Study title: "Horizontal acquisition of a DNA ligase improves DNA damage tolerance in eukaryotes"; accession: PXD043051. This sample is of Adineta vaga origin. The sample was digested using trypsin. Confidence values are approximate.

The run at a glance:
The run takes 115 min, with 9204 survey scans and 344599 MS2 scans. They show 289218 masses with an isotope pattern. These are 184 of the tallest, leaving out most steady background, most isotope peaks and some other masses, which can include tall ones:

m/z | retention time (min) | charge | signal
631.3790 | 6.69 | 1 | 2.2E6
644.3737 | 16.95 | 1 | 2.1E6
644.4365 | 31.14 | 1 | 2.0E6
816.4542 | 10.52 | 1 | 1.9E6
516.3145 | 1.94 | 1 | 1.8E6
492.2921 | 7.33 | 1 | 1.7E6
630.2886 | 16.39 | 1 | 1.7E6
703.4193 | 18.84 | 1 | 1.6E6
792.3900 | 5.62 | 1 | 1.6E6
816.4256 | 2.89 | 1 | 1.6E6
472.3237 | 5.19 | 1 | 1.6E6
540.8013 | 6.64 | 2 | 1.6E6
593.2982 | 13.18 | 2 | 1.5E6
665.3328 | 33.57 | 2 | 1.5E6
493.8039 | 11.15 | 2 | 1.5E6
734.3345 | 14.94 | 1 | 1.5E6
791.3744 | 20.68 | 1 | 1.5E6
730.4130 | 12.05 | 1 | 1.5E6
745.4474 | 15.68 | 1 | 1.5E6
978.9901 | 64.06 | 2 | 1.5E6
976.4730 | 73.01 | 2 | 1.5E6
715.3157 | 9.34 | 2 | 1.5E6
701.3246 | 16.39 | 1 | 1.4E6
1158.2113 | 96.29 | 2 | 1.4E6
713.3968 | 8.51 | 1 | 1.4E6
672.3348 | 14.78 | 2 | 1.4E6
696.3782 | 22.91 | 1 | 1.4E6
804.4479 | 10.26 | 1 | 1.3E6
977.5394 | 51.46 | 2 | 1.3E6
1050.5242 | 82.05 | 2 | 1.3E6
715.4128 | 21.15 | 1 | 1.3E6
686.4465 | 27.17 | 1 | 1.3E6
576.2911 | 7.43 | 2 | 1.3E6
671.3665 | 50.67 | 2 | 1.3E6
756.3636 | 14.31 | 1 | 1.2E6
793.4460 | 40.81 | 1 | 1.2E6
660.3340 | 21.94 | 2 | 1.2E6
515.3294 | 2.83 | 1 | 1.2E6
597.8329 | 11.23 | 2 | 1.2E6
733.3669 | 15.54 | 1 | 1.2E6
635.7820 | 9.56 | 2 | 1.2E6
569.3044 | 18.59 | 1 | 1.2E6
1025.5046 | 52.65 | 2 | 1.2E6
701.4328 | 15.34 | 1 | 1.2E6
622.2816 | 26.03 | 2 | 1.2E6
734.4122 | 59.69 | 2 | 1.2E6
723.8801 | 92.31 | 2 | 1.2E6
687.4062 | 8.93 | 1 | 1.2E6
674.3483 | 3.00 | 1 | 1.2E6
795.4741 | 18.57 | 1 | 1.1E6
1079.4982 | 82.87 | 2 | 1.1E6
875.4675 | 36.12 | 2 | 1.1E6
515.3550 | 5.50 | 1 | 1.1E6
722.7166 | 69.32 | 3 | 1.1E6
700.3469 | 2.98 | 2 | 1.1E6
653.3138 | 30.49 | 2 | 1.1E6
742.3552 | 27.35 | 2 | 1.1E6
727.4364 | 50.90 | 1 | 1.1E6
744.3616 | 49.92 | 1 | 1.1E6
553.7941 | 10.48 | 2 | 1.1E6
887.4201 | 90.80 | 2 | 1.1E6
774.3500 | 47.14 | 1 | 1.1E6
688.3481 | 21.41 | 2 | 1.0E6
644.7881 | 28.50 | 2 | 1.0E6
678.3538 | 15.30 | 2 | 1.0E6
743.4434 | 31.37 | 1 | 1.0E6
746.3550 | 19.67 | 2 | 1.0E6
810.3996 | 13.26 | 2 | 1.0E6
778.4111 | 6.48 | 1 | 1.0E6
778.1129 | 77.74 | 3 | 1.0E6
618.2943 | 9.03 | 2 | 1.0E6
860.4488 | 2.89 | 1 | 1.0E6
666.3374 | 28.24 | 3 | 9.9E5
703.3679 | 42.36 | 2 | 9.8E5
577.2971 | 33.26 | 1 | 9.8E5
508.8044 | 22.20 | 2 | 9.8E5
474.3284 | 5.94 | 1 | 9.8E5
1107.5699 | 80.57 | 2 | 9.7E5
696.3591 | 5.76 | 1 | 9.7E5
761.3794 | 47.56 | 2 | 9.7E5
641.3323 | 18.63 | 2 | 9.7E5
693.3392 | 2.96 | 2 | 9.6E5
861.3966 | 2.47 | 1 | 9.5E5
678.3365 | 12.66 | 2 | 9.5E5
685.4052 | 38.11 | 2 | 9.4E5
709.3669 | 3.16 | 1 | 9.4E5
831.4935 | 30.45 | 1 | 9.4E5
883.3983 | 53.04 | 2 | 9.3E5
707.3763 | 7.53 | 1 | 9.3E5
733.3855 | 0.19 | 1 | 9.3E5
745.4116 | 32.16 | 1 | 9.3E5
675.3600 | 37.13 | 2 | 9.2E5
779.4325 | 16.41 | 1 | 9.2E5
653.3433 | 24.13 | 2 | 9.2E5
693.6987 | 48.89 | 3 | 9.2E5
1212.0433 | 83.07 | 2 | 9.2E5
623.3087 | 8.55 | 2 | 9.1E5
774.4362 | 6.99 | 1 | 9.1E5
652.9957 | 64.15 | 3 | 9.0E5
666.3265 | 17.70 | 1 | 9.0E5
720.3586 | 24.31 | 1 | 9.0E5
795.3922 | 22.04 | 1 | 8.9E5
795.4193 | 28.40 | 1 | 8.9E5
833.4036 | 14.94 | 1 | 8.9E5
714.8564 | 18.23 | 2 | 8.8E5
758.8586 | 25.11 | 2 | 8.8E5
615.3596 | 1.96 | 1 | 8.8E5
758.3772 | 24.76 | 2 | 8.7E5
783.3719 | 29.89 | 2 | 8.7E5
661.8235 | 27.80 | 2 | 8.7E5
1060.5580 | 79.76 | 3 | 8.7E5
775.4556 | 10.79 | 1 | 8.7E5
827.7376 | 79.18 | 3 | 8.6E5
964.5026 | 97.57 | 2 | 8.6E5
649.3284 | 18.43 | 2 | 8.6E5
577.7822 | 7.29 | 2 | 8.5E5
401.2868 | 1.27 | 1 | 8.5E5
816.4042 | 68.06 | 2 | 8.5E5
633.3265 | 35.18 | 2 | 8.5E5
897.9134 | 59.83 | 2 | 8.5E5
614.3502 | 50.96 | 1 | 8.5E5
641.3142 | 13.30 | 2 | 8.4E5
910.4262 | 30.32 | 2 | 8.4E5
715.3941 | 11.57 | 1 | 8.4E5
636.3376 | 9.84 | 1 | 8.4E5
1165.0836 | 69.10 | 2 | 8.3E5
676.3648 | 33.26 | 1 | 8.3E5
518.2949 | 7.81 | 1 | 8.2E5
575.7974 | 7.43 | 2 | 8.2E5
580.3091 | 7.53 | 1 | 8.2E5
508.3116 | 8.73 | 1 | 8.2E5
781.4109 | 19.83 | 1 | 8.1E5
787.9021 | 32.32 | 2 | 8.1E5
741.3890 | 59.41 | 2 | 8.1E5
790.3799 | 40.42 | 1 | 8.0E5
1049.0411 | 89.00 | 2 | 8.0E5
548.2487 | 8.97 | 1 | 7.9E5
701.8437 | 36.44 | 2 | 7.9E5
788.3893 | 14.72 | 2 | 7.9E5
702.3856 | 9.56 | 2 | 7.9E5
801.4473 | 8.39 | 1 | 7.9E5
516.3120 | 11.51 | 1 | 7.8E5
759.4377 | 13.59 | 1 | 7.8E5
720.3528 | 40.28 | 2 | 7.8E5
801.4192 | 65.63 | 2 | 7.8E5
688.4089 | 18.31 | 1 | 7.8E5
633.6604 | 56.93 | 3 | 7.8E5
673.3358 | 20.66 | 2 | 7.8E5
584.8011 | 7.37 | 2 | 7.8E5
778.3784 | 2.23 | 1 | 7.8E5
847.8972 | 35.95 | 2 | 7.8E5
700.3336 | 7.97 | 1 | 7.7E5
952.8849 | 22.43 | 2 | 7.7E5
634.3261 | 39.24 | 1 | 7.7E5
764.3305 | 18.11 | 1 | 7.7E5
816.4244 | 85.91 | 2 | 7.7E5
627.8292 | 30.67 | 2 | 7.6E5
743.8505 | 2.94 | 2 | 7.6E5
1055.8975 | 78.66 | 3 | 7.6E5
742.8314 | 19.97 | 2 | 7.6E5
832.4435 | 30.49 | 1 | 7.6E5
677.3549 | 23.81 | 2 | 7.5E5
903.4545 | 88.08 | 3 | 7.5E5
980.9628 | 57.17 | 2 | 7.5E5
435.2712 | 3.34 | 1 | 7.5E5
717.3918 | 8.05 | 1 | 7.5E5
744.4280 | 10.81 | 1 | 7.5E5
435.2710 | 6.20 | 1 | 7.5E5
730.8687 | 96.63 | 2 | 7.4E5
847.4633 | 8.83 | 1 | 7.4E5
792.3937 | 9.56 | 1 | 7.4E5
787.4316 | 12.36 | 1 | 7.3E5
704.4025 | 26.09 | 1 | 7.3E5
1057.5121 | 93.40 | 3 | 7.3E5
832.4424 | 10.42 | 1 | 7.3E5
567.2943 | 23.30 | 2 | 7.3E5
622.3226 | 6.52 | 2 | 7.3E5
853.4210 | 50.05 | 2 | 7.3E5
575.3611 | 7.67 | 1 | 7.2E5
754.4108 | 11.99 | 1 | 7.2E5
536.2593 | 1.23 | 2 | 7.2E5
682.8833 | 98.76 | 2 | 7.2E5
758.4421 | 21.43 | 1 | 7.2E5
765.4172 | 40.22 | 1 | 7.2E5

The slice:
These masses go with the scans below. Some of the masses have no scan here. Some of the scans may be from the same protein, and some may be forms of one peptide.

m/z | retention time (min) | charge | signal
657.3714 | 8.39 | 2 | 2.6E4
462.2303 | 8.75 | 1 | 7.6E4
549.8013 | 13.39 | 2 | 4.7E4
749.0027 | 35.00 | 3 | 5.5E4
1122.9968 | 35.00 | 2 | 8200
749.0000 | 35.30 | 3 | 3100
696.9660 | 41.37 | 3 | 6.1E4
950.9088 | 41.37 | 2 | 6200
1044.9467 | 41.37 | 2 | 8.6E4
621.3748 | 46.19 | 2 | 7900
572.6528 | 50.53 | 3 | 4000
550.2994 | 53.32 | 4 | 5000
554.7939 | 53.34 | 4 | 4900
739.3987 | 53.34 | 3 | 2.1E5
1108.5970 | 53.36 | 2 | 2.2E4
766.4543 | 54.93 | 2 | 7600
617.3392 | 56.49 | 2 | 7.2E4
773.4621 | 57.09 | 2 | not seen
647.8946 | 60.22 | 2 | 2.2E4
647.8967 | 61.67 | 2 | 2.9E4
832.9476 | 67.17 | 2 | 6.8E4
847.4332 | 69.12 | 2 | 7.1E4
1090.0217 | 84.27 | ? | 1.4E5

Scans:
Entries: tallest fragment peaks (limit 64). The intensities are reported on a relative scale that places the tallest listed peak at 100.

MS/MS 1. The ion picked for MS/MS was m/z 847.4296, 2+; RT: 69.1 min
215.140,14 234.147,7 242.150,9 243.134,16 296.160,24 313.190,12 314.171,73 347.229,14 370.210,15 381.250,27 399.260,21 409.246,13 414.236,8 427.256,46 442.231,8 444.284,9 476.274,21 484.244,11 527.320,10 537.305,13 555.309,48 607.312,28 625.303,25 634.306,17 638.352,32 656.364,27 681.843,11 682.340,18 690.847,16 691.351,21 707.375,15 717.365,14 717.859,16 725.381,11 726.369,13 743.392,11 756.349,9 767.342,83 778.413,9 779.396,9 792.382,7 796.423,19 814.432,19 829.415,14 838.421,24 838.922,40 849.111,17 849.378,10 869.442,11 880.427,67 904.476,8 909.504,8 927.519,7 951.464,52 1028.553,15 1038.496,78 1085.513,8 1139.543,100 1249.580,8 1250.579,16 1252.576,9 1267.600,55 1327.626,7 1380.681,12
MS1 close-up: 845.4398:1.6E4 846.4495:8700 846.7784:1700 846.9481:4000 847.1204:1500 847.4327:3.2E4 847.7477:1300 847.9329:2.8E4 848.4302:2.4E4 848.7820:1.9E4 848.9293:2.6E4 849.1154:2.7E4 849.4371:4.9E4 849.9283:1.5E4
Labelled peaks:
* 1139.543 = y10
* 767.342 = y6
* 1038.496 = y9
* 314.171 = b3
* 880.427 = y7
* 1267.600 = y11
* 951.464 = y8
* 555.309 = b5
* 427.256 = b4
* 838.922 = p-17^2+
* 638.352 = b6-18
* 607.312 = y5
* 656.364 = b6
* 625.303 = y11-18^2+
* 838.421 = p-18^2+
* 296.160 = b3-18
* 691.351 = y12^2+ iso1
* 399.260 = a4
* 476.274 = y4
* 814.432 = b8
* 796.423 = b8-18
* 682.340 = y12-17^2+
* 634.306 = y11^2+
* 690.847 = y12^2+
* 1250.579 = y11-17
* 243.134 = b2
* 717.859 = y13-17^2+
* 347.229 = y3
* 717.365 = y13-18^2+
* 215.140 = a2
* 726.369 = y13^2+
* 537.305 = b5-18
* 409.246 = b4-18
* 1380.681 = y12
* 681.843 = y12-18^2+
* 725.381 = b7-18
* 743.392 = b7
* 527.320 = a5
* 242.150 = int LQ
* 1249.580 = y11-18
* 909.504 = b9-18
* 414.236 = int ALQT
* 234.147 = y2
* 927.519 = b9
ID: ELALQTSAIC(cam)MEISK - 50% or ELALQTSAIC(cam)MELSK - 50%
Protein: RNA helicase (XAT740_LOCUS57654, A0A816FSI2, Adineta ricciae)

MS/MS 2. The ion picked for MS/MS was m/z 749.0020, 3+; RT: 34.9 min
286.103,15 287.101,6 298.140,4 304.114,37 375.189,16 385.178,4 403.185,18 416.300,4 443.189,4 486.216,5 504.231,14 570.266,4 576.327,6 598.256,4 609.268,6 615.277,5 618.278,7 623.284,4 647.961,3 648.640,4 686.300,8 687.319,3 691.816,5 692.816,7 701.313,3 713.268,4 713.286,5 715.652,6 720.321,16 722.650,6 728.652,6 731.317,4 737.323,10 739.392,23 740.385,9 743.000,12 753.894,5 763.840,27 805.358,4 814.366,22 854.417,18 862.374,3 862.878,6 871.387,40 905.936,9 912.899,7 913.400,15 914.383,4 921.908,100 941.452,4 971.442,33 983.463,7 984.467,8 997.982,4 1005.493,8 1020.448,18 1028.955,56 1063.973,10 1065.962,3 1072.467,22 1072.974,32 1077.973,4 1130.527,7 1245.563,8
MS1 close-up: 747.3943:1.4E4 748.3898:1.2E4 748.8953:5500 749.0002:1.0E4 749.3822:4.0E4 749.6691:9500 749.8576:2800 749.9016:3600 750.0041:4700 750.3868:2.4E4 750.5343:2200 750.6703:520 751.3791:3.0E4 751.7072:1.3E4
Labelled peaks:
* 921.908 = y15^2+
* 1028.955 = y17^2+
* 871.387 = y14^2+
* 304.114 = b3
* 971.442 = y16^2+
* 1072.974 = y18^2+ iso1
* 763.840 = y12^2+
* 739.392 = y5
* 1072.467 = y18^2+
* 814.366 = y13^2+
* 403.185 = b4
* 1020.448 = y17-17^2+
* 854.417 = y6
* 720.321 = y11^2+
* 375.189 = a4
* 913.400 = y15-17^2+
* 286.103 = b3-18
* 504.231 = b5
* 743.000 = p-18^3+
* 1063.973 = y18-17^2+
* 984.467 = y7 iso1
* 1245.563 = y9
* 912.899 = y15-18^2+
* 983.463 = y7
* 618.278 = b6
* 1130.527 = y8
* 576.327 = y4
* 862.878 = y14-17^2+
* 486.216 = b5-18
* 691.816 = y10^2+
* 623.284 = y9^2+
* 805.358 = y13-18^2+
* 416.300 = y3
* 385.178 = b4-18
* 862.374 = y14-18^2+
* 647.961 = y16^3+
* 701.313 = b7-18
ID: TSDVTNTSGHDFEDYC(cam)LKR - 99%
Protein: RNA helicase (XAT740_LOCUS57654, A0A816FSI2, Adineta ricciae)

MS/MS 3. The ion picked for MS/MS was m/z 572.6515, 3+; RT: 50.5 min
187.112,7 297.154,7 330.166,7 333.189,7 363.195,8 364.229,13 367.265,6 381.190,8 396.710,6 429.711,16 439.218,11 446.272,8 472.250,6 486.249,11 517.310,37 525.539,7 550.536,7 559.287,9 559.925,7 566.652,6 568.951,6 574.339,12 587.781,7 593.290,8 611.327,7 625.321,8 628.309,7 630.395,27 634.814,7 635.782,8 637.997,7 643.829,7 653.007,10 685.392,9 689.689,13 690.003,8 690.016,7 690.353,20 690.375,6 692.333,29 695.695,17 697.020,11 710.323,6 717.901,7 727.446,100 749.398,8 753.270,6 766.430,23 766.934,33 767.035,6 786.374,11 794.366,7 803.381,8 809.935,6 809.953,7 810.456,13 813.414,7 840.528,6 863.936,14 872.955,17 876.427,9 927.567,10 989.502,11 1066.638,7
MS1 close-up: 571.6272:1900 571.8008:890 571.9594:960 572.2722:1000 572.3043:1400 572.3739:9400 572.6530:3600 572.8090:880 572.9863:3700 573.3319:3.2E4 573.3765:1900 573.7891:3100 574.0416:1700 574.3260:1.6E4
Labelled peaks:
* 727.446 = y7
* 517.310 = y5
* 766.934 = y14^2+ iso1
* 692.333 = int PIQEHS
* 630.395 = y6
* 766.430 = y14^2+
* 429.711 = b8-18^2+
* 364.229 = y7^2+
* 989.502 = b9
* 486.249 = b9-18^2+
* 927.567 = y9
* 876.427 = b8
* 446.272 = y4
* 333.189 = y3
* 717.901 = y13^2+
* 809.953 = y15^2+
* 566.652 = p-18^3+
* 840.528 = y8
ID: PSPIQEHSIPIALTGR - 99%
Protein: RNA helicase (XAT740_LOCUS57654, A0A816FSI2, Adineta ricciae)

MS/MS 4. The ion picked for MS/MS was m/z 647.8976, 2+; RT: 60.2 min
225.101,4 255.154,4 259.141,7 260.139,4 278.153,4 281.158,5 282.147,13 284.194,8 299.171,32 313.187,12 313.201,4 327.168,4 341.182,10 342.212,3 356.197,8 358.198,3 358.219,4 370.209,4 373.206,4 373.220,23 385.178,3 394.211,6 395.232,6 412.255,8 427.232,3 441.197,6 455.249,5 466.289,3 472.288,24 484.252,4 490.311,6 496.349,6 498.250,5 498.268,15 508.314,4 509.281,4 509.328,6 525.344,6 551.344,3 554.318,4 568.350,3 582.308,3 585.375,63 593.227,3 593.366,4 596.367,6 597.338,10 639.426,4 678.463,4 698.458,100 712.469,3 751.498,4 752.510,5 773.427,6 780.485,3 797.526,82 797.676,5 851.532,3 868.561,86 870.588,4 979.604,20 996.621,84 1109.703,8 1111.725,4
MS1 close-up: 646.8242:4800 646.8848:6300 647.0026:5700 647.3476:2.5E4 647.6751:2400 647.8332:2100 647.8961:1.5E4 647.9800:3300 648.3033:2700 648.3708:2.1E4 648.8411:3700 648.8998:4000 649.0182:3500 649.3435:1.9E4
Labelled peaks:
* 698.458 = y6
* 868.561 = y8
* 996.621 = y9
* 797.526 = y7
* 585.375 = y5
* 299.171 = b3
* 472.288 = y4
* 373.220 = y3
* 979.604 = y9-17
* 498.268 = b5
* 282.147 = b3-17
* 313.187 = int AIQ
* 597.338 = b6
* 1109.703 = y10
* 356.197 = y3-17
* 412.255 = int IQAV
* 259.141 = y2-17
* 281.158 = b3-18
* 568.350 = y5-17
* 851.532 = y8-17
* 427.232 = b4
ID: NAIQAVILVPTR - 99%
Protein: RNA helicase (XAT740_LOCUS57654, A0A816FSI2, Adineta ricciae)

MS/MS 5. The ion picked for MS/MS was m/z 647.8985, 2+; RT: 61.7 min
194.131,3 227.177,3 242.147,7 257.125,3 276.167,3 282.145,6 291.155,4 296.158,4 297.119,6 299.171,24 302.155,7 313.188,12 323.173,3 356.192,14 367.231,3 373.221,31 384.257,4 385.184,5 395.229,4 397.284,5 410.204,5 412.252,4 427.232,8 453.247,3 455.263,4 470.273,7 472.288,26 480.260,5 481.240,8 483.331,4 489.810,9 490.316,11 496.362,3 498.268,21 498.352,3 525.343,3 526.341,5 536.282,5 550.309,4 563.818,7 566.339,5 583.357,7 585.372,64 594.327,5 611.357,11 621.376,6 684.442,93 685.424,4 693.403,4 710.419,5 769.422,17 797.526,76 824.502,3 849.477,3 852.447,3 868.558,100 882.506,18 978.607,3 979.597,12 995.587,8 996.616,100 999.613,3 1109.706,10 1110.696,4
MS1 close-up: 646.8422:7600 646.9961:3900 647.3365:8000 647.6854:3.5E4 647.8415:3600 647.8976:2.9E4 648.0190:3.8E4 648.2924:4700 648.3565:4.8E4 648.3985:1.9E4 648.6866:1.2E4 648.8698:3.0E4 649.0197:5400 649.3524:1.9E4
Labelled peaks: -
ID: unassigned

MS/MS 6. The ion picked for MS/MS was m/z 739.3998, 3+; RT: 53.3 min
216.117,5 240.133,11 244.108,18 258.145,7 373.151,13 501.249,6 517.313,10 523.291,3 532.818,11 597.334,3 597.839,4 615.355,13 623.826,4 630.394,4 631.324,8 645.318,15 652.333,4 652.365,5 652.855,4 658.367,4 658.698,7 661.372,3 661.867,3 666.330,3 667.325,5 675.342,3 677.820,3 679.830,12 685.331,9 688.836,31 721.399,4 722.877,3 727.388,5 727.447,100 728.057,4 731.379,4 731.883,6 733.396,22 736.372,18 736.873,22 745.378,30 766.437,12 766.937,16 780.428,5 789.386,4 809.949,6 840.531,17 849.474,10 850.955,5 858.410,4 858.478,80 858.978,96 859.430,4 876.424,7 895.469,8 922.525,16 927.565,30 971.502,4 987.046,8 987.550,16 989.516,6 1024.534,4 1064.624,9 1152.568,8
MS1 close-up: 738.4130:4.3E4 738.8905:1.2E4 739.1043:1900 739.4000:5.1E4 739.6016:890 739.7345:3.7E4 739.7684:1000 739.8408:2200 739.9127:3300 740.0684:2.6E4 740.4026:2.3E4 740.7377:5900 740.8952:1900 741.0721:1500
Relative to scan 3, the neutral mass is about 500.24 Da heavier. Shared peaks include scan 3's y5, y6, y7, y8, y9, y14^2+ and y15^2+.
Labelled peaks:
* 727.447 = y7
* 858.978 = y16^2+ iso1
* 858.478 = y16^2+
* 688.836 = b12^2+
* 927.565 = y9
* 745.378 = b13^2+
* 736.873 = b13-18^2+ iso1
* 733.396 = p-18^3+
* 244.108 = b2
* 736.372 = b13-18^2+
* 840.531 = y8
* 766.937 = y14^2+ iso1
* 987.550 = y18^2+ iso1
* 922.525 = y17^2+
* 645.318 = b11^2+
* 373.151 = b3
* 615.355 = y17^3+
* 679.830 = b12-18^2+
* 766.437 = y14^2+
* 532.818 = y10^2+
* 240.133 = int EK-18
* 517.313 = y5
* 849.474 = y16-18^2+
* 685.331 = b6
* 1064.624 = y10
* 987.046 = y18^2+
* 895.469 = b8
* 1152.568 = b10
* 658.698 = y18^3+ iso1
* 258.145 = int EK
* 809.949 = y15^2+
* 501.249 = b4
* 652.365 = y12-18^2+
* 667.325 = b6-18
* 652.855 = y12-17^2+
* 597.839 = y11^2+ iso1
* 652.333 = int PSPIQE
* 630.394 = y6
* 658.367 = y18^3+
* 661.867 = y12^2+ iso1
* 523.291 = int PSPIQ
* 597.334 = y11^2+
* 661.372 = y12^2+
ID: GWEKPSPIQEHSIPIALTGR - 99%
Protein: RNA helicase (XAT740_LOCUS57654, A0A816FSI2, Adineta ricciae)

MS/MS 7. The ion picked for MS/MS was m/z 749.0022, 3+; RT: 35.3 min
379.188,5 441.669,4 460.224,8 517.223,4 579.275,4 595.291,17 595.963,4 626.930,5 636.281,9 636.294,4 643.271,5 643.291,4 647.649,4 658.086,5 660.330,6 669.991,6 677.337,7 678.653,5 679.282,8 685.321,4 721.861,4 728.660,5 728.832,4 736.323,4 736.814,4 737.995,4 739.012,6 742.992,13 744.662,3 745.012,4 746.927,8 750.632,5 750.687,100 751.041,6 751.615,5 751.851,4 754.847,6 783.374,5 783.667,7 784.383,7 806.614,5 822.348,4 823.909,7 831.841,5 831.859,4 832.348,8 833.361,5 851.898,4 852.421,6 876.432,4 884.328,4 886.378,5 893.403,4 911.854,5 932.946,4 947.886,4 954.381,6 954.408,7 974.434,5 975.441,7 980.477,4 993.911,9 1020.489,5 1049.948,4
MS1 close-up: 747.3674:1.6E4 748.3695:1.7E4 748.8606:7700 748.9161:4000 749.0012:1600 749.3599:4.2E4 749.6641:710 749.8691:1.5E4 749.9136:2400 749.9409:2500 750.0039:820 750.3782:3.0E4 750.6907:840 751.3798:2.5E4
Labelled peaks:
* 742.992 = p-18^3+
* 636.281 = b12^2+
* 460.224 = b4
* 660.330 = b6
* 974.434 = y7
* 831.859 = b15^2+
* 893.403 = y15^2+
* 736.323 = y12^2+
* 1049.948 = b18^2+
ID: RTSDVTNTSGHDFEDYC(cam)LK - 50%
Protein: a variant or close relative of RNA helicase (XAT740_LOCUS57654, A0A816FSI2, Adineta ricciae), if the peptide is right

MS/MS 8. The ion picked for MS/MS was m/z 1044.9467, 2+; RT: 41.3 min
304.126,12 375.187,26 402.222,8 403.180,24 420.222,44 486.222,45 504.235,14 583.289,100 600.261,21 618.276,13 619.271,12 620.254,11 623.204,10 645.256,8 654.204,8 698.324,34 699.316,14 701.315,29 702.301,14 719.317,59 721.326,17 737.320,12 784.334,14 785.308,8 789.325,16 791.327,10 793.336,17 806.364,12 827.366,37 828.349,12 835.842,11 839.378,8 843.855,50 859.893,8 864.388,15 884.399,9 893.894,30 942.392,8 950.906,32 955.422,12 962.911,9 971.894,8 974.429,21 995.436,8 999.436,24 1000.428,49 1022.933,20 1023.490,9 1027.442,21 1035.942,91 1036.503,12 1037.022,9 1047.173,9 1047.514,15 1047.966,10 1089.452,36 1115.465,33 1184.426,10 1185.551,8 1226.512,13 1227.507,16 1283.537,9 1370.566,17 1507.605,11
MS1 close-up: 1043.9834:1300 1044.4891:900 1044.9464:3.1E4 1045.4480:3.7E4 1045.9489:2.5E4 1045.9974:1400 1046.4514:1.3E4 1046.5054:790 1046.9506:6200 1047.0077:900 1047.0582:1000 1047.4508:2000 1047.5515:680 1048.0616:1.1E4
Relative to scan 2, this peptide measures about 156.11 Da lighter. Shared peaks include that scan's b4, b5 and b6. Shifted by that mass: that scan's y4 to 420.222 (y3 here), y5 to 583.289 (y4 here), y6 to 698.324 (y5 here), y7 to 827.366 (y6 here), y8 to 974.429 (y7 here).
Labelled peaks:
* 583.289 = y4
* 1035.942 = p-18^2+
* 719.317 = b7
* 843.855 = y14^2+
* 1000.428 = b10
* 486.222 = b5-18
* 420.222 = y3
* 827.366 = y6
* 1089.452 = y8
* 698.324 = y5
* 1115.465 = b11
* 950.906 = y16^2+
* 701.315 = b7-18
* 375.187 = a4
* 403.180 = b4
* 974.429 = y7
* 600.261 = b6-18
* 1370.566 = y11
* 793.336 = y13^2+
* 789.325 = b8-17
* 1227.507 = y9 iso1
* 504.235 = b5
* 702.301 = b7-17
* 784.334 = y13-18^2+
* 1226.512 = y9
* 618.276 = b6
* 806.364 = b8
* 884.399 = y15-18^2+
* 1283.537 = y10
* 942.392 = y16-17^2+
* 971.894 = b17^2+
ID: TSDVTNTSGHDFEDYC(cam)LK - 99%
Protein: RNA helicase (XAT740_LOCUS57654, A0A816FSI2, Adineta ricciae)

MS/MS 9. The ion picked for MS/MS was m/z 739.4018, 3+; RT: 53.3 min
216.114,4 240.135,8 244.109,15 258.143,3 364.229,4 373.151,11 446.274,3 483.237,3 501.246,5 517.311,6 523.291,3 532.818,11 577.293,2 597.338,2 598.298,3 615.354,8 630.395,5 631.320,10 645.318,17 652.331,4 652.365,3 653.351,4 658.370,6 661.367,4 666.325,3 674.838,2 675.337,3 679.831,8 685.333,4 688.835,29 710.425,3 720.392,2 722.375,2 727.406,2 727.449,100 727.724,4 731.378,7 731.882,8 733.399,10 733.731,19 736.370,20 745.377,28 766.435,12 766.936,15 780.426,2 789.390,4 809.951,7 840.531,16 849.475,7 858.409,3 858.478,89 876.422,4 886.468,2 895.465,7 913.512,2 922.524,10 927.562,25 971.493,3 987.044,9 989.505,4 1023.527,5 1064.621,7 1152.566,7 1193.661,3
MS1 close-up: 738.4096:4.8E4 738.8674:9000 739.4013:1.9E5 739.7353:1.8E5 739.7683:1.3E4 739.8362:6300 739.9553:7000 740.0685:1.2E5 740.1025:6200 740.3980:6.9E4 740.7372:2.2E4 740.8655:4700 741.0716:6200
Same precursor as scan 6 and at about the same time. Shared peaks include scan 6's y12^2+, y14^2+, y15^2+, y16^2+, y17^2+, y17^3+, y18^2+ and y18^3+.
Labelled peaks:
* 727.449 = y7
* 858.478 = y16^2+
* 688.835 = b12^2+
* 745.377 = b13^2+
* 927.562 = y9
* 736.370 = b13-18^2+
* 733.731 = p-17^3+
* 645.318 = b11^2+
* 840.531 = y8
* 244.109 = b2
* 766.936 = y14^2+ iso1
* 766.435 = y14^2+
* 373.151 = b3
* 532.818 = y10^2+
* 922.524 = y17^2+
* 733.399 = p-18^3+
* 987.044 = y18^2+
* 679.831 = b12-18^2+
* 615.354 = y17^3+
* 240.135 = int EK-18
* 809.951 = y15^2+
* 1064.621 = y10
* 1152.566 = b10
* 895.465 = b8
* 849.475 = y16-18^2+
* 517.311 = y5
* 658.370 = y18^3+
* 1023.527 = b9
* 501.246 = b4
* 630.395 = y6
* 685.333 = b6
* 661.367 = y12^2+
* 216.114 = a2
* 652.331 = int PSPIQE
* 364.229 = y7^2+
* 446.274 = y4
* 1193.661 = y11
* 258.143 = int EK
* 652.365 = y12-18^2+
* 483.237 = b4-18
* 523.291 = int PSPIQ
* 710.425 = y7-17
* 598.298 = b5
* 597.338 = y11^2+
* 913.512 = y17-18^2+
* 720.392 = y19^3+
ID: GWEKPSPIQEHSIPIALTGR - 99%
Protein: RNA helicase (XAT740_LOCUS57654, A0A816FSI2, Adineta ricciae)

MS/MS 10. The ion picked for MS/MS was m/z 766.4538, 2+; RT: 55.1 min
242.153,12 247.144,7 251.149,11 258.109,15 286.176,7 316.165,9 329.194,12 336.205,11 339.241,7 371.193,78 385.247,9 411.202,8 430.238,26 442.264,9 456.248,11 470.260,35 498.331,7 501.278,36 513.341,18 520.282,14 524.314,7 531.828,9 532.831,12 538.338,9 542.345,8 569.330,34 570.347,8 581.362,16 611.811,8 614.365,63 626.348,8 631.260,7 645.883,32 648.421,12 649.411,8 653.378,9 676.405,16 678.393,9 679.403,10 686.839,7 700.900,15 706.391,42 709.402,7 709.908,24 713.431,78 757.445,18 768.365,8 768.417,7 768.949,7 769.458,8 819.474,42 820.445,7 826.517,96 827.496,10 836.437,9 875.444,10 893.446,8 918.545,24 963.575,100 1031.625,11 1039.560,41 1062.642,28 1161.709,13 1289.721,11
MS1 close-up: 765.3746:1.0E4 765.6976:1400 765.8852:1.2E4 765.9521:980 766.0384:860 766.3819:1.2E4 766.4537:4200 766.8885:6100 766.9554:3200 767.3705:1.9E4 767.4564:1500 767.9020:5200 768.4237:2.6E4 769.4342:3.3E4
Labelled peaks:
* 963.575 = y9
* 826.517 = y8
* 371.193 = b3
* 713.431 = y7
* 614.365 = y6
* 819.474 = b7
* 706.391 = b6
* 501.278 = y5
* 470.260 = b4
* 569.330 = b5
* 645.883 = y12^2+
* 1062.642 = y10
* 430.238 = y4
* 918.545 = b8
* 709.908 = y13^2+
* 757.445 = p-18^2+
* 581.362 = y11^2+
* 700.900 = y13-18^2+
* 258.109 = int QE
* 1161.709 = y11
* 242.153 = b2
* 329.194 = y3
* 336.205 = int VVH
* 456.248 = int QEVV
* 251.149 = int HI
* 1031.625 = b9
* 679.403 = b13^2+
* 678.393 = a6
* 385.247 = int VIAT
* 442.264 = a4
* 531.828 = y10^2+
* 286.176 = int IAT
ID: LQEVVHIVIATPGR - 99%
Protein: a variant or close relative of RNA helicase (XAT740_LOCUS57654, A0A816FSI2, Adineta ricciae)

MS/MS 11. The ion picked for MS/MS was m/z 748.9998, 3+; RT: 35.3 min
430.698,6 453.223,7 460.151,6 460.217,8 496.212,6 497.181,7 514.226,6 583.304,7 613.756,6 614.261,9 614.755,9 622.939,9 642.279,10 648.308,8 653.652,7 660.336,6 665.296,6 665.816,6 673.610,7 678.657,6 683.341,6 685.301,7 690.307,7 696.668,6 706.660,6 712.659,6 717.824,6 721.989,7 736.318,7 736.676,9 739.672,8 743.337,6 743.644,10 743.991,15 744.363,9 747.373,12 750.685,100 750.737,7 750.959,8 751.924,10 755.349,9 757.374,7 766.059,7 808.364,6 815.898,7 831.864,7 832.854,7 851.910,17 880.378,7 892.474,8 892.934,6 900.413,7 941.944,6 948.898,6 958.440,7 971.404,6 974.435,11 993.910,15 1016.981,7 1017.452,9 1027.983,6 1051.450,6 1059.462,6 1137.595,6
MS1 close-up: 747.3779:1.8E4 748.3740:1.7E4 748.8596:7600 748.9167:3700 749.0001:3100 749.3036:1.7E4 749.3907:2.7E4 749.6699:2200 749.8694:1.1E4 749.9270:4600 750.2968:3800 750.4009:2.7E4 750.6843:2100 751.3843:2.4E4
Relative to scan 8, this peptide measures about 156.10 Da heavier. Shared peaks include scan 8's y4 and y7. Shifted by that mass: scan 8's b5 to 660.336 (b6 here).
Labelled peaks:
* 974.435 = y7
* 642.279 = y10^2+
* 614.261 = y9^2+ iso1
* 460.217 = b4
* 736.318 = y12^2+
* 831.864 = b15^2+
* 583.304 = y4
* 613.756 = y9^2+
* 743.337 = p-17^3+
* 660.336 = b6
ID: RTSDVTNTSGHDFEDYC(cam)LK - 85%
Protein: a variant or close relative of RNA helicase (XAT740_LOCUS57654, A0A816FSI2, Adineta ricciae)

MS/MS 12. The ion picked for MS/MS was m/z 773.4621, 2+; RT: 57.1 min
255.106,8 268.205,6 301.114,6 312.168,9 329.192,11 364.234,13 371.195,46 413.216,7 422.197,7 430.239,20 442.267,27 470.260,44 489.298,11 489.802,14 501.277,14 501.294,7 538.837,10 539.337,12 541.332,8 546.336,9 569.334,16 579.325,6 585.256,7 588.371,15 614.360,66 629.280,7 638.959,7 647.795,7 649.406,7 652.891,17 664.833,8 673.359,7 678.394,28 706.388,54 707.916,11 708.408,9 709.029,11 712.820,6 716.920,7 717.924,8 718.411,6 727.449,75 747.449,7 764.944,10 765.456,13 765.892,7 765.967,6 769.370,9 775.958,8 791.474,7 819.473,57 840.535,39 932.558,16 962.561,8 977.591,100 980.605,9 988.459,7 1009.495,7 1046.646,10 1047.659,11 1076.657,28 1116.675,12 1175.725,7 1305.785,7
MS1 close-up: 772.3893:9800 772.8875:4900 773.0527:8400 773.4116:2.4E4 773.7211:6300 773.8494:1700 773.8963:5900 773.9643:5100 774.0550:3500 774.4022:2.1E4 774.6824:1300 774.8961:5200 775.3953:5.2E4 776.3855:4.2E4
Labelled peaks:
* 977.591 = y9
* 727.449 = y7
* 614.360 = y6
* 819.473 = b7
* 706.388 = b6
* 371.195 = b3
* 470.260 = b4
* 840.535 = y8
* 678.394 = a6
* 1076.657 = y10
* 442.267 = a4
* 430.239 = y4
* 652.891 = y12^2+
* 932.558 = b8
* 569.334 = b5
* 588.371 = y11^2+
* 501.277 = y5
* 489.802 = y9^2+ iso1
* 364.234 = int HII
* 1116.675 = b10
* 539.337 = y10^2+ iso1
* 489.298 = y9^2+
* 329.192 = y3
* 707.916 = y13-18^2+
* 538.837 = y10^2+
* 764.944 = p-17^2+
* 708.408 = y13-17^2+
* 312.168 = y3-17
* 541.332 = a5
* 791.474 = a7
* 716.920 = y13^2+
* 1175.725 = y11
* 413.216 = y4-17
ID: LQEVVHIIIATPGR - 50% or LQEVVHILIATPGR - 50%
Protein: a variant or close relative of RNA helicase (XAT740_LOCUS57654, A0A816FSI2, Adineta ricciae)

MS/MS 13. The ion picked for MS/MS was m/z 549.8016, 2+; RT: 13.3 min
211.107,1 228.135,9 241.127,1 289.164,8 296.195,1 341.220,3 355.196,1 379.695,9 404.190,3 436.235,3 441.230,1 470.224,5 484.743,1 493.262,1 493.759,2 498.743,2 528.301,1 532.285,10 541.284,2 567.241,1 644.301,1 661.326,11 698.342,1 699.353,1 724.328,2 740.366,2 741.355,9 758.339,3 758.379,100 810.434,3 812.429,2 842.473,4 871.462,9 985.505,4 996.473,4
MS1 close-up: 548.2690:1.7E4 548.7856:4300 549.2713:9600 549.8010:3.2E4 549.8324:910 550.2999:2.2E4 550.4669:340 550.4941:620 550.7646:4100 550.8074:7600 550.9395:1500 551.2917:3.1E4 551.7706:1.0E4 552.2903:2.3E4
Labelled peaks:
* 758.379 = y6
* 661.326 = y5
* 532.285 = y4
* 228.135 = b2
* 871.462 = y7
* 379.695 = y6^2+
* 741.355 = y6-17
* 289.164 = y2
* 470.224 = int PEKD
* 985.505 = y8
* 436.235 = y7^2+
* 404.190 = y3
* 810.434 = b7
* 341.220 = b3
* 541.284 = p-17^2+
* 740.366 = y6-18
* 644.301 = y5-17
* 211.107 = b2-17
* 355.196 = int PEK
* 493.262 = y8^2+
* 484.743 = y8-17^2+
ID: LNIPEKDNR - 99%
Protein: a variant or close relative of RNA helicase (XAT740_LOCUS57654, A0A816FSI2, Adineta ricciae)

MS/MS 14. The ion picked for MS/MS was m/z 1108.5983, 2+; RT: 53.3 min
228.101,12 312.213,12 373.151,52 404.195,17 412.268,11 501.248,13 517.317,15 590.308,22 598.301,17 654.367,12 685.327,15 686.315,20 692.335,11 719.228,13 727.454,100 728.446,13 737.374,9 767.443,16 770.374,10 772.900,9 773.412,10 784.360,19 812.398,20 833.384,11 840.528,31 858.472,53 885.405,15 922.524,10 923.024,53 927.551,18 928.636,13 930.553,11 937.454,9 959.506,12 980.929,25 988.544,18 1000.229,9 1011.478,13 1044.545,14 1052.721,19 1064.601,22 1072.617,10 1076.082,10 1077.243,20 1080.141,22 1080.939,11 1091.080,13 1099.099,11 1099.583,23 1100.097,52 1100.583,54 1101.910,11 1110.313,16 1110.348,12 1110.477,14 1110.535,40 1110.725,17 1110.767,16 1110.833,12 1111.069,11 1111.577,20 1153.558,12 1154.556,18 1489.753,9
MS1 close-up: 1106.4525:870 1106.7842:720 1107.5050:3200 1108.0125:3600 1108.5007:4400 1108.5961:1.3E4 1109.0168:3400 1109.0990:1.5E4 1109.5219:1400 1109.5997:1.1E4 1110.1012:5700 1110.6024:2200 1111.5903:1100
Same neutral mass as scan 9, in a different charge state and at about the same time. Recurring here: that scan's b6, y5, y7, y8, y9, y10, y16^2+ and y17^2+.
Labelled peaks:
* 727.454 = y7
* 858.472 = y16^2+
* 373.151 = b3
* 1100.097 = p-17^2+
* 840.528 = y8
* 1099.583 = p-18^2+
* 1064.601 = y10
* 927.551 = y9
* 598.301 = b5
* 517.317 = y5
* 685.327 = b6
* 501.248 = b4
* 692.335 = int PIQEHS
* 922.524 = y17^2+
* 1489.753 = b13
ID: GWEKPSPIQEHSIPIALTGR - 90%
Protein: RNA helicase (XAT740_LOCUS57654, A0A816FSI2, Adineta ricciae)

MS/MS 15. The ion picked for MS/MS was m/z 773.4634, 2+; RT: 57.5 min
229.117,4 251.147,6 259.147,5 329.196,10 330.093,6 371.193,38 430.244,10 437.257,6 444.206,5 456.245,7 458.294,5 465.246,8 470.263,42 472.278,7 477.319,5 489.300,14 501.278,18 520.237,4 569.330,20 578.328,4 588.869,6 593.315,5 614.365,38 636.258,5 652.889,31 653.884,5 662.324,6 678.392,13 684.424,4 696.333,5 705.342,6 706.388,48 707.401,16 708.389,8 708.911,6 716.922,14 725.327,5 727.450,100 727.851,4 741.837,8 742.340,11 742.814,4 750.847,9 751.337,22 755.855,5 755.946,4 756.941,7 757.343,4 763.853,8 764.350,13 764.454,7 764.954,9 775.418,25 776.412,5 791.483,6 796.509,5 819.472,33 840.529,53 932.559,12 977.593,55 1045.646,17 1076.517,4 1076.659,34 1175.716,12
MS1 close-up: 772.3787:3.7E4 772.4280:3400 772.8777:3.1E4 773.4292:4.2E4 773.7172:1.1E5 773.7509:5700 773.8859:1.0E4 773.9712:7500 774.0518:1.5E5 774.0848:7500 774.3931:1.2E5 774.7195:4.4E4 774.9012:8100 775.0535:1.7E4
Labelled peaks:
* 727.450 = y7
* 977.593 = y9
* 840.529 = y8
* 706.388 = b6
* 470.263 = b4
* 614.365 = y6
* 371.193 = b3
* 1076.659 = y10
* 819.472 = b7
* 652.889 = y12^2+
* 569.330 = b5
* 501.278 = y5
* 1045.646 = b9
* 716.922 = y13^2+
* 489.300 = y9^2+
* 678.392 = a6
* 932.559 = b8
* 1175.716 = y11
* 430.244 = y4
* 329.196 = y3
* 764.954 = p-17^2+
* 465.246 = int EVVH
* 456.245 = int QEVV
* 764.454 = p-18^2+
* 791.483 = a7
* 477.319 = int HIII
* 229.117 = int EV
ID: LQEVVHIIIATPGR - 50% or LQEVVHILIATPGR - 50%
Protein: a variant or close relative of RNA helicase (XAT740_LOCUS57654, A0A816FSI2, Adineta ricciae)

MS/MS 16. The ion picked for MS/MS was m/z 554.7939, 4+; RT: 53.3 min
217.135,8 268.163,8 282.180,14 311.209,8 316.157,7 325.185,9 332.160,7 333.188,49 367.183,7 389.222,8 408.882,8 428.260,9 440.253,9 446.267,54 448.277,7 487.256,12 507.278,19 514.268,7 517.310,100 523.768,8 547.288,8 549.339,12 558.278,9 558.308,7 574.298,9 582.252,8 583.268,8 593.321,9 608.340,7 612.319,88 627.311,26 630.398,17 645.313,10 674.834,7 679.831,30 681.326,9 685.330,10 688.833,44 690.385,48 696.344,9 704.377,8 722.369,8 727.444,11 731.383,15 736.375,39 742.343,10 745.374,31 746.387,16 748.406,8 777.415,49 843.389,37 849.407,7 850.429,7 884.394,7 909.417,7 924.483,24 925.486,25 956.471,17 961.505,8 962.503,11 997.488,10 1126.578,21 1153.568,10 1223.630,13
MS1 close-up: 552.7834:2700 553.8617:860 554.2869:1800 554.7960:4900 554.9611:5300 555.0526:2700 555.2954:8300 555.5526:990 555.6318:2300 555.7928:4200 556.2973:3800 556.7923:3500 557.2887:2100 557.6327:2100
The same neutral mass as scan 6, at another charge and at about the same time. Shared peaks include that scan's b6, b11^2+, b12^2+, b13^2+, y5, y6 and y7.
Labelled peaks:
* 517.310 = y5
* 446.267 = y4
* 333.188 = y3
* 688.833 = b12^2+
* 736.375 = b13-18^2+
* 745.374 = b13^2+
* 679.831 = b12-18^2+
* 630.398 = y6
* 282.180 = int PIA
* 727.444 = y7
* 645.313 = b11^2+
* 685.330 = b6
* 428.260 = y4-18
* 316.157 = y3-17
ID: GWEKPSPIQEHSIPIALTGR - 90%
Protein: RNA helicase (XAT740_LOCUS57654, A0A816FSI2, Adineta ricciae)

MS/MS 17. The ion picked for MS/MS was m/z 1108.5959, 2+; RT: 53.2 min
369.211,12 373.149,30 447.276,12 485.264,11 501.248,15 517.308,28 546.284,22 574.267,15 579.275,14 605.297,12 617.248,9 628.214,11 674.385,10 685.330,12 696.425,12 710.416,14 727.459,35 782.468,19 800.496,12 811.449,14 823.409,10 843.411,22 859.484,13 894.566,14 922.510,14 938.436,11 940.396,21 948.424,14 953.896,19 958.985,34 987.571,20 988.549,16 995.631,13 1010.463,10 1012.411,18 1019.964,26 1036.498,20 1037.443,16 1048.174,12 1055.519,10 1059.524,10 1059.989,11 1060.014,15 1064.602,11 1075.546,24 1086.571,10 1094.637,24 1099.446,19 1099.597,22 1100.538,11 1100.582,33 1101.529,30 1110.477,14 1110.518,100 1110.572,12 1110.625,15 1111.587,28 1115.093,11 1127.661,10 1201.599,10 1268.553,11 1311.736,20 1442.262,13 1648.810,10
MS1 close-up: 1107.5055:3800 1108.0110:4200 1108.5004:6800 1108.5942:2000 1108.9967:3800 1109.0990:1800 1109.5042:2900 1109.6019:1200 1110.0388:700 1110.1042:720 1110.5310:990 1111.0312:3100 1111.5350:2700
The same neutral mass as scan 6, at another charge and at about the same time. Shared peaks include that scan's b3, b4, b6, y5, y7, y10 and y17^2+.
Labelled peaks:
* 727.459 = y7
* 373.149 = b3
* 517.308 = y5
* 1099.597 = p-18^2+
* 501.248 = b4
* 922.510 = y17^2+
* 710.416 = y7-17
* 685.330 = b6
* 1064.602 = y10
ID: GWEKPSPIQEHSIPIALTGR - 90%
Protein: RNA helicase (XAT740_LOCUS57654, A0A816FSI2, Adineta ricciae)

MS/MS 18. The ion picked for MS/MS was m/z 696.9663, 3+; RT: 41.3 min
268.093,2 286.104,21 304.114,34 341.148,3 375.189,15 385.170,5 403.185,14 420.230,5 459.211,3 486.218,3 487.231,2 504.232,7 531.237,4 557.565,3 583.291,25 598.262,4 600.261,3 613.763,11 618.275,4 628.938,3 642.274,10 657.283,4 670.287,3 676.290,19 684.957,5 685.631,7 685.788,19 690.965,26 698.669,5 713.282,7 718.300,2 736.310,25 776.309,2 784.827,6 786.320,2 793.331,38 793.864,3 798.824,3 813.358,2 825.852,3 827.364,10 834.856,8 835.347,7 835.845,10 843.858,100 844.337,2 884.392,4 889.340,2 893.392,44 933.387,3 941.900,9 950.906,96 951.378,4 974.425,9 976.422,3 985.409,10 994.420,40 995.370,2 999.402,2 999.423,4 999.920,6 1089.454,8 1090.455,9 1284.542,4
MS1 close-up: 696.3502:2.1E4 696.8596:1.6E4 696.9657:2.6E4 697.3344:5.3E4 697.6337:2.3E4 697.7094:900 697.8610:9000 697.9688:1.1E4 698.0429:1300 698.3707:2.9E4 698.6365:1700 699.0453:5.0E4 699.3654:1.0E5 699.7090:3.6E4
Same neutral mass as scan 8, at another charge and at about the same time. The peaks in common include that scan's y3, y4, y6, y7, y8, y13^2+, y14^2+ and y16^2+.
Labelled peaks:
* 843.858 = y14^2+
* 950.906 = y16^2+
* 893.392 = y15^2+
* 994.420 = y17^2+
* 793.331 = y13^2+
* 304.114 = b3
* 690.965 = p-18^3+
* 736.310 = y12^2+
* 583.291 = y4
* 286.104 = b3-18
* 685.788 = y11^2+
* 375.189 = a4
* 403.185 = b4
* 613.763 = y9^2+
* 835.845 = b15^2+ iso1
* 642.274 = y10^2+
* 985.409 = y17-18^2+
* 827.364 = y6
* 941.900 = y16-18^2+
* 974.425 = y7
* 1090.455 = y8 iso1
* 834.856 = y14-18^2+
* 1089.454 = y8
* 835.347 = b15^2+
* 504.232 = b5
* 784.827 = y13-17^2+
* 420.230 = y3
* 385.170 = b4-18
* 884.392 = y15-18^2+
* 618.275 = b6
* 600.261 = b6-18
* 486.218 = b5-18
* 341.148 = y5-17^2+
ID: TSDVTNTSGHDFEDYC(cam)LK - 99%
Protein: RNA helicase (XAT740_LOCUS57654, A0A816FSI2, Adineta ricciae)

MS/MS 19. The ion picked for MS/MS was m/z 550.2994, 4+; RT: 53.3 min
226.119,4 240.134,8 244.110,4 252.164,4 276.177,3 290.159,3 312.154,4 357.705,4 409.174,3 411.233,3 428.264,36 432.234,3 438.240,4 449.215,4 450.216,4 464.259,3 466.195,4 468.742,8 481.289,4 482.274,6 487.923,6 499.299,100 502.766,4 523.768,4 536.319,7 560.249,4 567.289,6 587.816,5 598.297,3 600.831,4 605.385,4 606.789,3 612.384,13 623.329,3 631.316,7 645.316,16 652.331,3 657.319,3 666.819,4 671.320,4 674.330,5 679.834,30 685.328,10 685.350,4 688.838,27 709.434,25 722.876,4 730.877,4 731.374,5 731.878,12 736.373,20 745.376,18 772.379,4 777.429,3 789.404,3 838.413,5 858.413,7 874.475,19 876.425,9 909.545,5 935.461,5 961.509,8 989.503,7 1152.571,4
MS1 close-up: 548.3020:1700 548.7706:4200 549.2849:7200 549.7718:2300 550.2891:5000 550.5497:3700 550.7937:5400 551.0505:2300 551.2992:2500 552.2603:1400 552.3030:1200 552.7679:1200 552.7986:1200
Against scan 16, the neutral mass is about 17.98 Da lighter. Shared peaks include that scan's b6, b11^2+, b12^2+ and b13^2+.
Labelled peaks:
* 499.299 = y5
* 428.264 = y4
* 679.834 = b12-18^2+
* 688.838 = b12^2+
* 709.434 = y7
* 736.373 = b13-18^2+
* 745.376 = b13^2+
* 645.316 = b11^2+
* 612.384 = y6
* 685.328 = b6
* 482.274 = y5-17
* 909.545 = y9
* 1152.571 = b10
* 244.110 = b2
* 481.289 = y5-18
* 411.233 = y4-17
* 598.297 = b5
* 652.331 = int PSPIQE
ID: GWEKPSPIQEHSIPIALT(-h2o)GR - 85%
Protein: RNA helicase (XAT740_LOCUS57654, A0A816FSI2, Adineta ricciae)

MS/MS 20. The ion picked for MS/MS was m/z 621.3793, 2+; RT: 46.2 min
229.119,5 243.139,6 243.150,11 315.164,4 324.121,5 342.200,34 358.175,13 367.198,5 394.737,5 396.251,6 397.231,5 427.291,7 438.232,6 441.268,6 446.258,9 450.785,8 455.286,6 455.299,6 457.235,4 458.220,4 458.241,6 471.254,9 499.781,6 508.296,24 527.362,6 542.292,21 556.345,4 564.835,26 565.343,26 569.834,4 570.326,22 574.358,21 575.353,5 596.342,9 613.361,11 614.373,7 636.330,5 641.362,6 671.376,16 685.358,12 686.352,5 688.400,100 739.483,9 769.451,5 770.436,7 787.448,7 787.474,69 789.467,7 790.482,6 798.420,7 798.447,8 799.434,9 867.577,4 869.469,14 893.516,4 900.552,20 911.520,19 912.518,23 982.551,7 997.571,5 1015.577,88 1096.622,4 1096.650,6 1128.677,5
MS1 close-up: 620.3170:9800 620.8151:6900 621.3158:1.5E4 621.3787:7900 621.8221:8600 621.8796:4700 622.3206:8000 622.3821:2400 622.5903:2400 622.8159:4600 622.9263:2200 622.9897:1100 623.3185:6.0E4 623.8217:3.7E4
Labelled peaks:
* 688.400 = y6
* 1015.577 = y9
* 787.474 = y7
* 342.200 = b3
* 564.835 = y10^2+
* 508.296 = y9^2+
* 574.358 = y5
* 900.552 = y8
* 911.520 = b8
* 671.376 = y6-17
* 358.175 = int NKD
* 446.258 = y4
* 471.254 = int NKDI
* 450.785 = y8^2+
* 770.436 = y7-17
* 427.291 = a4
* 455.299 = int LVNK
* 455.286 = b4
* 441.268 = int LDLV
* 499.781 = y9-17^2+
* 1128.677 = y10
* 769.451 = y7-18
* 997.571 = y9-18
* 229.119 = int LD
* 893.516 = b8-18
* 556.345 = y5-18
ID: LLDLVNKDIAK - 99%
Protein: RNA helicase (XAT740_LOCUS57654, A0A816FSI2, Adineta ricciae)

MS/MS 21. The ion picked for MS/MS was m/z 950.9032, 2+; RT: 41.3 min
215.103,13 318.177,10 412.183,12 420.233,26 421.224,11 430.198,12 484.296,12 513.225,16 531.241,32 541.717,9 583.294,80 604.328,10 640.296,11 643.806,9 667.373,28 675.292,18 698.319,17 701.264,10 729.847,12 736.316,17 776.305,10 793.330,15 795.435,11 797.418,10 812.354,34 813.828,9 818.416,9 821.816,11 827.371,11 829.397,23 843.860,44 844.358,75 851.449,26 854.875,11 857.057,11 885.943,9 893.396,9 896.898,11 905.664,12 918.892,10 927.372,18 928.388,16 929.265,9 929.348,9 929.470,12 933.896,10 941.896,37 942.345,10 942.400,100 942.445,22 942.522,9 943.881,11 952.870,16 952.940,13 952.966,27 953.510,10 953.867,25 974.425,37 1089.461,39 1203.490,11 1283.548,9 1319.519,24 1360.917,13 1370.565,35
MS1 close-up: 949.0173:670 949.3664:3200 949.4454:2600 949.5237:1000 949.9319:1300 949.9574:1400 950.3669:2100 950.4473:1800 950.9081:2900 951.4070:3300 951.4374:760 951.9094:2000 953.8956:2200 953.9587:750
Relative to scan 18, the neutral mass is about 188.09 Da lighter. The two peak together, so the shorter may have broken off the longer in the ion source. Shared peaks include scan 18's y4, y6, y7, y8, y12^2+, y13^2+, y14^2+ and y15^2+. Moved by the same mass: scan 18's b4 to 215.103 (b2 here), b6 to 430.198 (b4 here).
Labelled peaks:
* 942.400 = p-17^2+
* 583.294 = y4
* 844.358 = y14^2+ iso1
* 843.860 = y14^2+
* 1089.461 = y8
* 974.425 = y7
* 941.896 = p-18^2+
* 1370.565 = y11
* 812.354 = b8
* 531.241 = b5
* 420.233 = y3
* 675.292 = b7
* 927.372 = b9
* 698.319 = y5
* 736.316 = y12^2+
* 513.225 = b5-18
* 793.330 = y13^2+
* 215.103 = b2
* 412.183 = b4-18
* 430.198 = b4
* 827.371 = y6
* 1203.490 = b11
* 893.396 = y15^2+
* 1283.548 = y10
ID: DVTNTSGHDFEDYC(cam)LK - 99%
Protein: RNA helicase (XAT740_LOCUS57654, A0A816FSI2, Adineta ricciae)

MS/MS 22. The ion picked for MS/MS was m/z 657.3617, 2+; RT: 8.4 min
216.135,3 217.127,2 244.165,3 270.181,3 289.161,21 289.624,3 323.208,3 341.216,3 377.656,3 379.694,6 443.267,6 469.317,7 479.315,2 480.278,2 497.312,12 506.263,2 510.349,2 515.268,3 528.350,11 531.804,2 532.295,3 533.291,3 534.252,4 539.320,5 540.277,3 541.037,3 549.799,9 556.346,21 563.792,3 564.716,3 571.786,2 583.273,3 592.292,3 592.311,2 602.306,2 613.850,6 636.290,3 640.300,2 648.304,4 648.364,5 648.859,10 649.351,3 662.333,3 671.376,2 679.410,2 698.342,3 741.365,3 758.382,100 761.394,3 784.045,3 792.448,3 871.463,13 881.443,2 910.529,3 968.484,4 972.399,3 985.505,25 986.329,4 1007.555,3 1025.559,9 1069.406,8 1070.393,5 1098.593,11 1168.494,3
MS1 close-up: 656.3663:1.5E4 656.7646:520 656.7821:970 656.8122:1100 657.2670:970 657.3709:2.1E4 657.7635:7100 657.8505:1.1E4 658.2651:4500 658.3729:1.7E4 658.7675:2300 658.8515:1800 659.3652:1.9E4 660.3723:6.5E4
Against scan 13, the neutral mass is about 215.12 Da heavier. Shared peaks include scan 13's y2, y6, y6^2+, y7 and y8. Shifted by that mass: scan 13's b2 to 443.267 (b4 here), b3 to 556.346 (b5 here), b7 to 1025.559 (b9 here).
Labelled peaks:
* 758.382 = y6
* 985.505 = y8
* 289.161 = y2
* 556.346 = b5
* 871.463 = y7
* 1098.593 = y9
* 528.350 = a5
* 549.799 = y9^2+
* 1025.559 = b9
* 469.317 = int KLNI
* 443.267 = b4
* 613.850 = y10^2+
* 379.694 = y6^2+
* 539.320 = b5-17
* 648.364 = p-18^2+
* 968.484 = y8-17
* 216.135 = b2
* 341.216 = int LNI
* 1007.555 = b9-18
* 910.529 = b8
ID: SKLNIPEKDNR - 99%
Protein: a variant or close relative of RNA helicase (XAT740_LOCUS57654, A0A816FSI2, Adineta ricciae)

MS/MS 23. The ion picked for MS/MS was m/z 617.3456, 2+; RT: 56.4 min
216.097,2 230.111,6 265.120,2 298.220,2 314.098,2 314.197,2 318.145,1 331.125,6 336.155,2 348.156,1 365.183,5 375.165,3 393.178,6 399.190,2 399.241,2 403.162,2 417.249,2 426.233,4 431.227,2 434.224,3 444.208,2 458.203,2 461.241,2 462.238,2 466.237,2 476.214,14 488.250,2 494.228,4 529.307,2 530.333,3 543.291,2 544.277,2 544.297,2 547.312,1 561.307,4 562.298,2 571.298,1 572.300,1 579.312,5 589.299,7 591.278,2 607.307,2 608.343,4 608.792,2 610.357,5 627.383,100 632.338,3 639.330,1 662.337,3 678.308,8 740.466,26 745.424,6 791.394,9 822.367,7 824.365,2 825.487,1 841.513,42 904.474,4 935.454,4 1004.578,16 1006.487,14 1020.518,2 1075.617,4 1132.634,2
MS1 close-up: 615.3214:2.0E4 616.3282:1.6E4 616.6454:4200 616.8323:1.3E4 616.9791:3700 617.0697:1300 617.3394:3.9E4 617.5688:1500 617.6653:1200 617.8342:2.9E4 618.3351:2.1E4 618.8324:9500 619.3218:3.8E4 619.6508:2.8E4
Labelled peaks:
* 627.383 = y5
* 841.513 = y7
* 740.466 = y6
* 1004.578 = y8
* 476.214 = b5-18
* 589.299 = b6-18
* 393.178 = b4
* 230.111 = b3
* 610.357 = y5-17
* 365.183 = a4
* 579.312 = a6
* 494.228 = b5
* 608.343 = p-18^2+
* 1075.617 = y9
* 375.165 = b4-18
* 530.333 = y4
* 314.197 = y5^2+
* 417.249 = y3
* 336.155 = int AYT
* 265.120 = int YT
* 529.307 = y9-18^2+
* 399.241 = y3-18
* 1132.634 = y10
* 607.307 = b6
* 318.145 = int AYT-18
ID: TGAYTIPIIER - 99%
Protein: a variant or close relative of RNA helicase (XAT740_LOCUS57654, A0A816FSI2, Adineta ricciae)
Likely co-fragmented peptide: LLAIC(cam)DITADK, 2+, precursor 616.83. Ions: y4 434.224, y5 547.312, y6 662.337, y7 822.367, y8 935.454, y9 1006.487

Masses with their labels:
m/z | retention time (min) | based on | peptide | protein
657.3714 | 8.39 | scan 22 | SKLNIPEKDNR | a variant or close relative of RNA helicase (A0A816FSI2)
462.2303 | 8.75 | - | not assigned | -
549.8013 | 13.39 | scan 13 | LNIPEKDNR | a variant or close relative of RNA helicase (A0A816FSI2)
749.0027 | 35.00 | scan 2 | TSDVTNTSGHDFEDYC(cam)LKR | RNA helicase (A0A816FSI2)
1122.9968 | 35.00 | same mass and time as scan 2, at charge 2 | TSDVTNTSGHDFEDYC(cam)LKR | RNA helicase (A0A816FSI2)
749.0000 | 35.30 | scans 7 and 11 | RTSDVTNTSGHDFEDYC(cam)LK | a variant or close relative of RNA helicase (A0A816FSI2)
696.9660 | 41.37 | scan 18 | TSDVTNTSGHDFEDYC(cam)LK | RNA helicase (A0A816FSI2)
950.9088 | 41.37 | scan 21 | DVTNTSGHDFEDYC(cam)LK | RNA helicase (A0A816FSI2)
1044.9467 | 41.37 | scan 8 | TSDVTNTSGHDFEDYC(cam)LK | RNA helicase (A0A816FSI2)
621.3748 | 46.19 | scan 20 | LLDLVNKDIAK | RNA helicase (A0A816FSI2)
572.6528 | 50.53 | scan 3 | PSPIQEHSIPIALTGR | RNA helicase (A0A816FSI2)
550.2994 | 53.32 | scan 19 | GWEKPSPIQEHSIPIALT(-h2o)GR | RNA helicase (A0A816FSI2)
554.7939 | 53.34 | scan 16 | GWEKPSPIQEHSIPIALTGR | RNA helicase (A0A816FSI2)
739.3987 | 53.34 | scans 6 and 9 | GWEKPSPIQEHSIPIALTGR | RNA helicase (A0A816FSI2)
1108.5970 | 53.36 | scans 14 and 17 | GWEKPSPIQEHSIPIALTGR | RNA helicase (A0A816FSI2)
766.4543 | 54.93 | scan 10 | LQEVVHIVIATPGR | a variant or close relative of RNA helicase (A0A816FSI2)
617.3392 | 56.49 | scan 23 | TGAYTIPIIER | a variant or close relative of RNA helicase (A0A816FSI2)
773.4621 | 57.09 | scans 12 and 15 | LQEVVHIIIATPGR (I or L uncertain) | a variant or close relative of RNA helicase (A0A816FSI2)
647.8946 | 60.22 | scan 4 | NAIQAVILVPTR | RNA helicase (A0A816FSI2)
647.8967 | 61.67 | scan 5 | not assigned | -
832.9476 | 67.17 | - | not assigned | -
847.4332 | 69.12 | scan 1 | ELALQTSAIC(cam)MEISK (I or L uncertain) | RNA helicase (A0A816FSI2)
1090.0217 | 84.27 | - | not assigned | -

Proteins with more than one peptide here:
- Scans 1, 2, 3, 4, 6, 8, 9, 10, 11, 12, 13, 14, 15, 16, 17, 18, 19, 20, 21, 22 and 23: 14 peptides of RNA helicase (XAT740_LOCUS57654, A0A816FSI2, Adineta ricciae) or of its close relatives. Scan 7 may belong here too.